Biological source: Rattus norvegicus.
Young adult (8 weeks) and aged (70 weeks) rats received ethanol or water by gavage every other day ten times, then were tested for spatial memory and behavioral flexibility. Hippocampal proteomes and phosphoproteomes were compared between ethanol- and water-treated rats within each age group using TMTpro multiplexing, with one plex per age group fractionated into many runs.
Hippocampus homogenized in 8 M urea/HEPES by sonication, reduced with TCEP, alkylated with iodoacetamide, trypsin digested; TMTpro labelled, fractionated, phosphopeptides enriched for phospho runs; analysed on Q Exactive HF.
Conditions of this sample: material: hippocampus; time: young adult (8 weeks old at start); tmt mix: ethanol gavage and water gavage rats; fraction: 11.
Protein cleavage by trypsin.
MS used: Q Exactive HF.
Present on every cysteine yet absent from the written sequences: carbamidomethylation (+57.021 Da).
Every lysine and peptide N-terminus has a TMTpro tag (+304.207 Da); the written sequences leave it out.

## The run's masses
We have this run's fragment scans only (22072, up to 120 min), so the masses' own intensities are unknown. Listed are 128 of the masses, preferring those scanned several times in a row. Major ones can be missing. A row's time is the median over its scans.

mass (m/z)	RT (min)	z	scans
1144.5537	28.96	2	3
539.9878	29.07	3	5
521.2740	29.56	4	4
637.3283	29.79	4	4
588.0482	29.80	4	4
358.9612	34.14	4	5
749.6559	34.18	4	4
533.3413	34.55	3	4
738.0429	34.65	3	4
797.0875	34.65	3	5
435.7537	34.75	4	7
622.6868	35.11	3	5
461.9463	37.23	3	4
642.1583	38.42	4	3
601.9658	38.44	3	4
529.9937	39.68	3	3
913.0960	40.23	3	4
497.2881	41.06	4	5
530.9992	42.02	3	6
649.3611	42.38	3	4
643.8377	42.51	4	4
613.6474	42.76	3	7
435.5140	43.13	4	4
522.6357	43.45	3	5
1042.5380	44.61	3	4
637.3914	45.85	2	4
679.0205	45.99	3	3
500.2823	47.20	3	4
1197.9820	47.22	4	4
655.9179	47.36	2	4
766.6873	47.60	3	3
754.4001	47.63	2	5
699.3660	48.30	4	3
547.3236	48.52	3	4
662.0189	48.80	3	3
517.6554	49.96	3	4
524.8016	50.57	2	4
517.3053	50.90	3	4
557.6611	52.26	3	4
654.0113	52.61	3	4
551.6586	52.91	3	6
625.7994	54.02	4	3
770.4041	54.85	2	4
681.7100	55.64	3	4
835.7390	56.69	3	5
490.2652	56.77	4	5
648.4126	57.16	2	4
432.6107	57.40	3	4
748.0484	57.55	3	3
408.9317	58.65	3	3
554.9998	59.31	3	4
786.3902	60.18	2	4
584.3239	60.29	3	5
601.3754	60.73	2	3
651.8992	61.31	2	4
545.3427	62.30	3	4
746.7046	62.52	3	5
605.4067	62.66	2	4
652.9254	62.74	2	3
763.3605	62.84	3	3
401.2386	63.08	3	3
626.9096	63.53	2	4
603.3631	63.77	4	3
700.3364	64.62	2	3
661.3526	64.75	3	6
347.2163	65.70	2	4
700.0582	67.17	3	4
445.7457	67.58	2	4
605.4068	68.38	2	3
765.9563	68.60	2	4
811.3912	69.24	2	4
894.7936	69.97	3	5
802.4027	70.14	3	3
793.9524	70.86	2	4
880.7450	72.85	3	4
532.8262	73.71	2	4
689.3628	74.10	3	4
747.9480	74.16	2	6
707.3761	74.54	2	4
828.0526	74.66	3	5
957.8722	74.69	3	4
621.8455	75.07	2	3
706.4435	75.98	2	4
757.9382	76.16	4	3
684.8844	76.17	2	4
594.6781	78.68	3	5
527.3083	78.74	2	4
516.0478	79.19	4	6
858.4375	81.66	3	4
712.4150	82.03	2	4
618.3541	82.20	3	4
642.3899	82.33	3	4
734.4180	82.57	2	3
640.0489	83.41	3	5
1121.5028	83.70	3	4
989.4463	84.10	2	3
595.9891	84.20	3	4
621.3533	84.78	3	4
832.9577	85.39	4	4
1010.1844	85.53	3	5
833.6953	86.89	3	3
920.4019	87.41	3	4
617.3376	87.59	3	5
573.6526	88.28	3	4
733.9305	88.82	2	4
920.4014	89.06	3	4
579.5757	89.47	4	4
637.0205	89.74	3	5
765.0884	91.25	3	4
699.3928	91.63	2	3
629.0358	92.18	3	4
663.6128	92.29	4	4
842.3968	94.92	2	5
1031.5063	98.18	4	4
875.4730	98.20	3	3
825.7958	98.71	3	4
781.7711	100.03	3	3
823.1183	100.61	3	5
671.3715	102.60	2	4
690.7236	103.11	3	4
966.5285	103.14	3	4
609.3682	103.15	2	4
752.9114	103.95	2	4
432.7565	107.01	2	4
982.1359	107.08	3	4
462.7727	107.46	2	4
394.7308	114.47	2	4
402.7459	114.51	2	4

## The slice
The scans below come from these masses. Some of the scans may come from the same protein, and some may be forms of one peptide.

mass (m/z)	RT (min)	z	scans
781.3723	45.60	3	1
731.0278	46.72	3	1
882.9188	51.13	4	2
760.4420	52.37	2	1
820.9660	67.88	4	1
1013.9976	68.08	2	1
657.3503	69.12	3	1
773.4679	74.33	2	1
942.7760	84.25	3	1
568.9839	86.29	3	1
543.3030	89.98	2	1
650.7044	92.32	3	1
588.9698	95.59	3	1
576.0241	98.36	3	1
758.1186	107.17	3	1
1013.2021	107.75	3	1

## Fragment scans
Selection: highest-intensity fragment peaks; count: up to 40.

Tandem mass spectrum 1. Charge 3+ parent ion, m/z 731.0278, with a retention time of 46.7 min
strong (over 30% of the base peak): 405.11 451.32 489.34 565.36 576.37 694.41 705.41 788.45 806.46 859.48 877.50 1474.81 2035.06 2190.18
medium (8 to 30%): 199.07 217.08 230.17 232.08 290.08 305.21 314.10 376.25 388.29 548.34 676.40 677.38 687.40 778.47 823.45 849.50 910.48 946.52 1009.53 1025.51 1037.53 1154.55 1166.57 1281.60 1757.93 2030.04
Putative IDs:
1. ALSETACEDSEENK - very high
Source protein: Volume-regulated anion channel subunit LRRC8D (Lrrc8d, Q5U308)
Fragment annotation: 877.50 = b6; 806.46 = b5; 705.41 = b4; 565.36 = y2; 788.45 = b5-H2O; 694.41 = y3; 859.48 = b6-H2O; 451.32 = y1; 489.34 = b2; 576.37 = b3; 405.11 = internal CED; 1037.53 = b7; 376.25 = b1; 823.45 = y4; 910.48 = y5; 305.21 = whole tag; 290.08 = internal CE; 1025.51 = y6; 199.07 = internal SE-H2O; 1281.60 = b9; 687.40 = b4-H2O; 1166.57 = b8; 217.08 = internal SE; 676.40 = y3-H2O; 548.34 = y2-NH3; 849.50 = a6; 232.08 = internal AC; 778.47 = a5; 677.38 = y3-NH3; 1154.55 = y7; 1009.53 = a7

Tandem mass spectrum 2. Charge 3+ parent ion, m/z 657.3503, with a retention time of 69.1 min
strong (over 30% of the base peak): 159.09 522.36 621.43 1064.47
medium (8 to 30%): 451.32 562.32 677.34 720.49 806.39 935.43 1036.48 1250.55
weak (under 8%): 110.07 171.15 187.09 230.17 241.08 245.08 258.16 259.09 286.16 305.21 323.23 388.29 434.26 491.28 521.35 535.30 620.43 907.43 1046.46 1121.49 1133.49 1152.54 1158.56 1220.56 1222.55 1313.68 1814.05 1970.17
Putative IDs:
1. EGADEEEWVVAK - very high
Source protein: EH-domain containing 4 (Ehd4, Q8R3Z7)
Fragment annotation: 1064.47 = b7; 159.09 = W immonium; 621.43 = y3; 522.36 = y2; 935.43 = b6; 451.32 = y1; 806.39 = b5; 677.34 = b4; 1250.55 = b8; 720.49 = y4; 1036.48 = a7; 562.32 = b3; 434.26 = b1; 1222.55 = a8; 259.09 = internal EE; 305.21 = whole tag; 241.08 = internal EE-H2O; 258.16 = internal WV-CO; 1046.46 = b7-H2O; 907.43 = a6; 491.28 = b2; 245.08 = internal DE; 286.16 = internal WV

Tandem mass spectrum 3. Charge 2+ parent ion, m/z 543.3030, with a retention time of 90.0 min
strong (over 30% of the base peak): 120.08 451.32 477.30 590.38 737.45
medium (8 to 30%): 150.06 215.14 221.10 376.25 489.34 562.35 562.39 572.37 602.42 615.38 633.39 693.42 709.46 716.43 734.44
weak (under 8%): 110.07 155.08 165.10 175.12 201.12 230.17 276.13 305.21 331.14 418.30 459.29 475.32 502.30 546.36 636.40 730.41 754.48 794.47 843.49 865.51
Putative IDs:
1. ATLFQAM - very high
Source protein: ubiquitinyl hydrolase 1 (Otulin, B0BMY6)
Fragment annotation: 120.08 = F immonium; 590.38 = b3; 477.30 = b2; 737.45 = b4; 150.06 = y1; 572.37 = b3-H2O; 376.25 = b1; 562.39 = a3; 709.46 = a4; 221.10 = y2; 215.14 = internal TL; 276.13 = internal FQ; 305.21 = whole tag; 459.29 = b2-H2O; 865.51 = b5; 331.14 = y3-H2O

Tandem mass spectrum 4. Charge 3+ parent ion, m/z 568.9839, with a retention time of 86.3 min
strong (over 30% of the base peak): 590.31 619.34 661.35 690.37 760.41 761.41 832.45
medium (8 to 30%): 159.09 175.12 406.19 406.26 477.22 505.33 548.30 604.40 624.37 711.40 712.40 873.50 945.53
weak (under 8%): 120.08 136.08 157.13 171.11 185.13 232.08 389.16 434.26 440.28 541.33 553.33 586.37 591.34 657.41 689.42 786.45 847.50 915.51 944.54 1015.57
Putative IDs:
1. ENAAAALVALACAR - very high
Source protein: HECT domain E3 ubiquitin protein ligase 4 (Hectd4, A0A8I5ZZM0)
Fragment annotation: 761.41 = b5; 690.37 = b4; 832.45 = b6; 619.34 = b3; 661.35 = y6; 760.41 = y7; 590.31 = y5; 477.22 = y4; 548.30 = b2; 945.53 = b7; 873.50 = y8; 406.26 = a1; 175.12 = y1; 406.19 = y3; 389.16 = y3-NH3; 1015.57 = y10; 944.54 = y9; 434.26 = b1; 157.13 = internal AL-CO; 185.13 = internal AL; 171.11 = internal VA; 591.34 = a3; 232.08 = internal AC

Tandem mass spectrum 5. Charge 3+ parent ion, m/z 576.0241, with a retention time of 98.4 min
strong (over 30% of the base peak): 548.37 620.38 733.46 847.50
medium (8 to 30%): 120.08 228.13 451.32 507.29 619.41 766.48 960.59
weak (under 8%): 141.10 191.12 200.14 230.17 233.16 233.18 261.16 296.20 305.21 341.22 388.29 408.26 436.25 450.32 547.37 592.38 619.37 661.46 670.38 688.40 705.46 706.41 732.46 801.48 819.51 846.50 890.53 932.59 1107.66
Putative IDs:
1. MALLNIFAPK - very high
Source protein: HECT domain E3 ubiquitin protein ligase 4 (Hectd4, A0A8I5ZZM0)
Fragment annotation: 548.37 = y2; 847.50 = b5; 620.38 = b3; 733.46 = b4; 451.32 = y1; 120.08 = F immonium; 507.29 = b2; 960.59 = b6; 619.41 = y3; 228.13 = internal LN; 766.48 = y4; 819.51 = a5; 436.25 = b1; 305.21 = whole tag; 200.14 = internal LN-CO; 592.38 = a3; 932.59 = a6; 261.16 = internal IF; 705.46 = a4; 233.16 = internal IF-CO; 1107.66 = b7; 408.26 = a1; 341.22 = internal LLN

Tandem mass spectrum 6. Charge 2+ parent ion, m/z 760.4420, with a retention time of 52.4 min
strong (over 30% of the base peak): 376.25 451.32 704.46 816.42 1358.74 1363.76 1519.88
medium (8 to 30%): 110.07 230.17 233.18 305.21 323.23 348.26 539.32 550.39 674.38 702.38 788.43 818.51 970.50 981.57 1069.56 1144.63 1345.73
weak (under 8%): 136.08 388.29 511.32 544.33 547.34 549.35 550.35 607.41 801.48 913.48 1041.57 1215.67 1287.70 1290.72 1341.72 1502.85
Putative IDs:
1. AYYNPGVK - very high
Source protein: Disintegrin and metalloproteinase domain-containing protein 17 (Adam17, Q9Z1K9)
Fragment annotation: 704.46 = y4; 1519.88 = precursor; 816.42 = b4; 451.32 = y1; 376.25 = b1; 539.32 = b2; 702.38 = b3; 818.51 = y5; 1069.56 = b7; 305.21 = whole tag; 970.50 = b6; 788.43 = a4; 981.57 = y6; 1144.63 = y7; 348.26 = a1; 674.38 = a3; 550.39 = y2; 607.41 = y3; 511.32 = a2; 1041.57 = a7; 136.08 = Y immonium; 801.48 = y5-NH3; 913.48 = b5

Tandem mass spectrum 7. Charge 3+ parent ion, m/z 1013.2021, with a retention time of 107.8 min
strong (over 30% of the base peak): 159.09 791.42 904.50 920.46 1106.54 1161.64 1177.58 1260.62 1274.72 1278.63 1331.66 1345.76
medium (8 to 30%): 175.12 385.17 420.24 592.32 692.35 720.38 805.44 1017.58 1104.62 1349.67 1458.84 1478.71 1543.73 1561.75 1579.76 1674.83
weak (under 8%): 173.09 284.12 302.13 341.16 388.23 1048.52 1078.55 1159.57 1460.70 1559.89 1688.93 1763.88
Putative IDs:
1. N[Deamidated]GTNLDWATAETLALGSLLAQGFNVR - very high
Source protein: 2-oxoadipate dehydrogenase complex component E1 (Dhtkd1, Q4KLP0)
Fragment annotation: 920.46 = b6; 1161.64 = y11; 1177.58 = b8; 1106.54 = b7; 1331.66 = b10-H2O; 791.42 = y7; 1278.63 = b9; 159.09 = W immonium; 1260.62 = b9-H2O; 904.50 = y8; 1274.72 = y12; 1345.76 = y13; 1104.62 = y10; 805.44 = b5; 1561.75 = b12-H2O; 592.32 = y5; 720.38 = y6; 1674.83 = b13-H2O; 1579.76 = b12; 1017.58 = y9; 1478.71 = b11; 1349.67 = b10; 692.35 = b4; 420.24 = b1; 1458.84 = y14; 175.12 = y1; 1460.70 = b11-H2O; 1078.55 = a7; 1559.89 = y15; 302.13 = internal TAE; 1763.88 = b14; 284.12 = internal TAE-H2O; 388.23 = y3; 173.09 = internal AT; 1159.57 = b8-H2O; 1688.93 = y16

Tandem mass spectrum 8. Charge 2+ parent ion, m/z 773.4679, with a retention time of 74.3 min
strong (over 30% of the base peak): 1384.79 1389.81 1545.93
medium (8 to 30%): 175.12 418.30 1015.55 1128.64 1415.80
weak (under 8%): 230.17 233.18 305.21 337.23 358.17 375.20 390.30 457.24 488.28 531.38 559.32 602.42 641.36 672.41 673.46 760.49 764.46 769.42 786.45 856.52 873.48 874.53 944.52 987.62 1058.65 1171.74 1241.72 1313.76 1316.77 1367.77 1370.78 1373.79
Putative IDs:
1. IIAASNIALAER - very high
Source protein: Inositol monophosphatase 1 (Impa1, P97697)
Fragment annotation: 1545.93 = precursor; 1128.64 = y11; 418.30 = b1; 1015.55 = y10; 175.12 = y1; 874.53 = b6; 390.30 = a1; 944.52 = y9; 531.38 = b2; 305.21 = whole tag; 987.62 = b7; 1058.65 = b8; 602.42 = b3; 673.46 = b4; 873.48 = y8; 856.52 = b6-H2O; 559.32 = y5; 760.49 = b5; 786.45 = y7; 672.41 = y6; 769.42 = y7-NH3; 488.28 = y4; 358.17 = y3-NH3; 375.20 = y3; 1171.74 = b9; 764.46 = precursor-H2O^2+

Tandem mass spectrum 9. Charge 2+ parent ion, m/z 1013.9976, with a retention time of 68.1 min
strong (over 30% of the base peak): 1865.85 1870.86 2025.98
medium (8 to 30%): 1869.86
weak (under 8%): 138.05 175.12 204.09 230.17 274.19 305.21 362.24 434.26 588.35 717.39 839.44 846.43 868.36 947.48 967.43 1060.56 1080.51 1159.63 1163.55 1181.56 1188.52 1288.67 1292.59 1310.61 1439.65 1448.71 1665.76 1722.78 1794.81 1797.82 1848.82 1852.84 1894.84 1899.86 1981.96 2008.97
Putative IDs:
1. GGCCEVITEEASAALR - very high
Source protein: HECT domain E3 ubiquitin protein ligase 4 (Hectd4, A0A8I5ZZM0)
Fragment annotation: 967.43 = b6; 1080.51 = b7; 868.36 = b5; 175.12 = y1; 947.48 = y9; 1060.56 = y10; 588.35 = y6; 1159.63 = y11; 717.39 = y7; 1665.76 = y15; 1448.71 = y13; 1181.56 = b8; 1288.67 = y12; 362.24 = b1; 1439.65 = b10; 846.43 = y8; 1292.59 = b9-H2O; 305.21 = whole tag; 1163.55 = b8-H2O; 1310.61 = b9

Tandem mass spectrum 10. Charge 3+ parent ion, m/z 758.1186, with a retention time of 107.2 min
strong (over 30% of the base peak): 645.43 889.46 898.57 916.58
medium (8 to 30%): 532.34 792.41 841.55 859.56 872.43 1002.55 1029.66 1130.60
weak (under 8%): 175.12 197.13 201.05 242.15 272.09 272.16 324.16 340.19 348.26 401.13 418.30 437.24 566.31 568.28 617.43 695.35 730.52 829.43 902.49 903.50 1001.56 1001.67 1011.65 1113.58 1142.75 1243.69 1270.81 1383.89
Putative IDs:
1. LNLLTGLLQLPPELMFR - very high
Source protein: 2-oxoadipate dehydrogenase complex component E1 (Dhtkd1, Q4KLP0)
Fragment annotation: 889.46 = y7; 916.58 = b6; 645.43 = b3; 898.57 = b6-H2O; 1029.66 = b7; 1002.55 = y8; 792.41 = y6; 1130.60 = y9; 841.55 = b5-H2O; 859.56 = b5; 532.34 = b2; 872.43 = y7-NH3; 1243.69 = y10; 566.31 = y4; 1142.75 = b8; 242.15 = internal LQ; 175.12 = y1; 1113.58 = y9-NH3; 1001.67 = a7; 418.30 = b1; 1270.81 = b9; 695.35 = y5; 617.43 = a3; 437.24 = internal LPPE; 324.16 = internal PPE; 272.16 = internal LTG; 1383.89 = b10; 568.28 = internal PPELM; 1011.65 = b7-H2O; 340.19 = internal PEL

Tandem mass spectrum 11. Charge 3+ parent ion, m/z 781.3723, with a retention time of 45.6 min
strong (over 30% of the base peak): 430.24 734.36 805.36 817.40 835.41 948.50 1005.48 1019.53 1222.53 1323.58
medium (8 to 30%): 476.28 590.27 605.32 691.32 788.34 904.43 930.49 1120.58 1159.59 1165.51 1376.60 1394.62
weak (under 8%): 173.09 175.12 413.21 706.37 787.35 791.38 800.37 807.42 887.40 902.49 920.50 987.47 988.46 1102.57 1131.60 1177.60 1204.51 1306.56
Putative IDs:
1. GNEETLATGCTVNTCPSAR - very high
Source protein: DNA-directed RNA polymerase II subunit GRINL1A (Polr2m, Q91XQ4)
Fragment annotation: 835.41 = b5; 817.40 = b5-H2O; 805.36 = y7; 734.36 = b4; 1222.53 = y11; 948.50 = b6; 1323.58 = y12; 1019.53 = b7; 1005.48 = y9; 430.24 = y4; 904.43 = y8; 605.32 = b3; 930.49 = b6-H2O; 1165.51 = y10; 691.32 = y6; 590.27 = y5; 1394.62 = y13; 1120.58 = b8; 476.28 = b2; 788.34 = y7-NH3; 1376.60 = y13-H2O; 1159.59 = b9-H2O; 175.12 = y1; 413.21 = y4-NH3; 1204.51 = y11-H2O; 807.42 = a5; 920.50 = a6; 1102.57 = b8-H2O; 1177.60 = b9; 988.46 = y9-NH3; 1306.56 = y12-NH3; 887.40 = y8-NH3; 787.35 = y7-H2O; 706.37 = a4; 987.47 = y9-H2O; 173.09 = internal AT

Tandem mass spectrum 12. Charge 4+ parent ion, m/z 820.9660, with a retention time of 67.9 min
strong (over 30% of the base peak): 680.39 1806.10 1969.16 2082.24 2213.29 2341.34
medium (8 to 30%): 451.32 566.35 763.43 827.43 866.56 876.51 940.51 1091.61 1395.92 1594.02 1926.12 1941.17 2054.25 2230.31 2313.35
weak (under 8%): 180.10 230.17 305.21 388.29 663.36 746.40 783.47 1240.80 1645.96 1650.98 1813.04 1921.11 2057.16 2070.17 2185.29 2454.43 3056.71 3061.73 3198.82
Putative IDs:
1. EKPKPTPDYLMQLM[Oxidation]NDK - very high
Source protein: KH domain-containing RNA-binding protein QKI (Qki, F1LMH5)
Fragment annotation: 2082.24 = b10; 1969.16 = b9; 1806.10 = b8; 2341.34 = b12; 2213.29 = b11; 680.39 = y3; 451.32 = y1; 763.43 = y4-CH4SO; 1594.02 = b6; 827.43 = y4; 1395.92 = b4; 2313.35 = a12; 1941.17 = a9; 566.35 = y2; 2054.25 = a10; 876.51 = y5-CH4SO; 940.51 = y5; 866.56 = b2; 305.21 = whole tag; 2454.43 = b13; 2185.29 = a11; 663.36 = y3-NH3

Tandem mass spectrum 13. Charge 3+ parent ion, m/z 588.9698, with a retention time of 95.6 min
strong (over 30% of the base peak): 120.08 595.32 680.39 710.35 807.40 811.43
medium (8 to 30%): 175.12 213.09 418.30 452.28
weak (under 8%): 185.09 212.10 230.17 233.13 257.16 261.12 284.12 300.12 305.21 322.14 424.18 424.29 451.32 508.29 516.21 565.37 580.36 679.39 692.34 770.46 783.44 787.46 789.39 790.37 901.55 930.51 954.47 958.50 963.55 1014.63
Putative IDs:
1. FIDMFPDSSFVR - very high
Source protein: ATP-dependent RNA helicase SUPV3L1, mitochondrial (Supv3l1, Q5EBA1)
Fragment annotation: 680.39 = b3; 807.40 = y7; 120.08 = F immonium; 595.32 = y5; 811.43 = b4; 710.35 = y6; 452.28 = b1; 175.12 = y1; 213.09 = internal PD; 783.44 = a4; 565.37 = b2; 185.09 = internal PD-CO; 954.47 = y8; 789.39 = y7-H2O; 305.21 = whole tag; 930.51 = a5; 958.50 = b5; 424.29 = a1; 508.29 = y4; 790.37 = y7-NH3; 692.34 = y6-H2O; 300.12 = internal PDS; 257.16 = y2-NH3

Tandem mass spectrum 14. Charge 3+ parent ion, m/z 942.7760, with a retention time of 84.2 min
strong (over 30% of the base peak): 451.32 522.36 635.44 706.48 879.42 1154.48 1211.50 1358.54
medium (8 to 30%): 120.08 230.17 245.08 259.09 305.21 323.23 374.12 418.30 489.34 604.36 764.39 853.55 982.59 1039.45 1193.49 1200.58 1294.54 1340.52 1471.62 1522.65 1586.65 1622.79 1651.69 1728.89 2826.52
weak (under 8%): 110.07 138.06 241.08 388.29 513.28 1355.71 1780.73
Putative IDs:
1. LADCDCDGM[Oxidation]LDEEEFALAK - very high
Source protein: EH-domain containing 4 (Ehd4, Q8R3Z7)
Fragment annotation: 522.36 = y2; 451.32 = y1; 1211.50 = b8; 1358.54 = b9; 635.44 = y3; 879.42 = b5; 1154.48 = b7; 706.48 = y4; 604.36 = b3; 1039.45 = b6; 1471.62 = b10; 853.55 = y5; 418.30 = b1; 1522.65 = b11-CH4SO; 120.08 = F immonium; 489.34 = b2; 764.39 = b4; 305.21 = whole tag; 1586.65 = b11; 1340.52 = b9-H2O; 259.09 = internal EE; 1294.54 = b9-CH4SO; 982.59 = y6; 245.08 = internal DE; 1193.49 = b8-H2O; 1651.69 = b12-CH4SO; 374.12 = internal DEE; 1780.73 = b13-CH4SO; 1355.71 = y9; 241.08 = internal EE-H2O

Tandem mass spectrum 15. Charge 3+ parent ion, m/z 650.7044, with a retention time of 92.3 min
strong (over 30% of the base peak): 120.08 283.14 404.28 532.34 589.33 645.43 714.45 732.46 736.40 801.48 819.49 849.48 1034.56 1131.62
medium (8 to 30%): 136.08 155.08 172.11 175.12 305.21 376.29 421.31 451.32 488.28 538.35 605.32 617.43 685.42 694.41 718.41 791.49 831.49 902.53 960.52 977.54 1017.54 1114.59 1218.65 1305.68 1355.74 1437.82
Putative IDs:
1. VQLSSPGQLFTALER - very high
Source protein: Alpha-mannosidase 2C1 (Man2c1, P21139)
Fragment annotation: 736.40 = y6; 532.34 = b2; 1131.62 = y10; 849.48 = y7; 404.28 = b1; 1034.56 = y9; 819.49 = b5; 645.43 = b3; 589.33 = y5; 732.46 = b4; 283.14 = internal PGQ; 120.08 = F immonium; 801.48 = b5-H2O; 714.45 = b4-H2O; 175.12 = y1; 977.54 = y8; 488.28 = y4; 1017.54 = y9-NH3; 791.49 = a5; 1218.65 = y11; 155.08 = internal PG; 305.21 = whole tag; 1114.59 = y10-NH3; 1305.68 = y12; 960.52 = y8-NH3; 376.29 = a1; 617.43 = a3
Looks chimeric with: DNALLAQLIQDK, charge 3, m/z 650.72; its peaks: 451.32 = y1; 605.32 = b3; 694.41 = y3; 718.41 = b4; 831.49 = b5; 902.53 = b6

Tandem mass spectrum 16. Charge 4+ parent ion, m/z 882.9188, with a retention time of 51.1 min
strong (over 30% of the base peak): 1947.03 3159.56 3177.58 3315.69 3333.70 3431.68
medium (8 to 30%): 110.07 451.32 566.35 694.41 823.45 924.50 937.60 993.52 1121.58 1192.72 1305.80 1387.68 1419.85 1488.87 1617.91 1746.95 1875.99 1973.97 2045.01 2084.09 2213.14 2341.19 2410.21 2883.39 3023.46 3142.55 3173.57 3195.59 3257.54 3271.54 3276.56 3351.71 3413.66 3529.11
Putative IDs: no confident match

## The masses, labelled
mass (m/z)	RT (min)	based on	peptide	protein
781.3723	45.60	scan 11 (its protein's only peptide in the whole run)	GNEETLATGCTVNTCPSAR	Polr2m (rests on one peptide)
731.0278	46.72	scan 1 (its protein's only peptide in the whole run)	ALSETACEDSEENK	Lrrc8d (rests on one peptide)
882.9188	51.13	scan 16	unassigned	-
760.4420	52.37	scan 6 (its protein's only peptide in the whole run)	AYYNPGVK	Adam17 (rests on one peptide)
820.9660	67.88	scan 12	EKPKPTPDYLMQLM[Oxidation]NDK	Qki
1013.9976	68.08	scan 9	GGCCEVITEEASAALR	Hectd4
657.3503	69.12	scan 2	EGADEEEWVVAK	Ehd4
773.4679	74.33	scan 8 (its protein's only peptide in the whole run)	IIAASNIALAER	Impa1 (rests on one peptide)
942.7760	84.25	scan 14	LADCDCDGM[Oxidation]LDEEEFALAK	Ehd4
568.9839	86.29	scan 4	ENAAAALVALACAR	Hectd4
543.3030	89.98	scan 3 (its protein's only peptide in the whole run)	ATLFQAM	Otulin (rests on one peptide)
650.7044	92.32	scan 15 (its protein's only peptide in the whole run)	VQLSSPGQLFTALER	Man2c1 (rests on one peptide)
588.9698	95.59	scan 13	FIDMFPDSSFVR	Supv3l1
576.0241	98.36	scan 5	MALLNIFAPK	Hectd4
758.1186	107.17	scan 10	LNLLTGLLQLPPELMFR	Dhtkd1
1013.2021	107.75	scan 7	N[Deamidated]GTNLDWATAETLALGSLLAQGFNVR	Dhtkd1

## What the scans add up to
- Scans 2 and 14: 2 peptides of EH-domain containing 4 (Ehd4, Q8R3Z7). These scans cover residues 443-454 and 498-516 of its 549 residues.
- Scans 4, 5 and 9: 3 peptides of HECT domain E3 ubiquitin protein ligase 4 (Hectd4, A0A8I5ZZM0). These scans cover residues 303-316, 2089-2104 and 2961-2970 of its 4506 residues.
- Scans 7 and 10: 2 peptides of 2-oxoadipate dehydrogenase complex component E1 (Dhtkd1, Q4KLP0). These scans cover residues 227-243 and 565-590 of its 920 residues.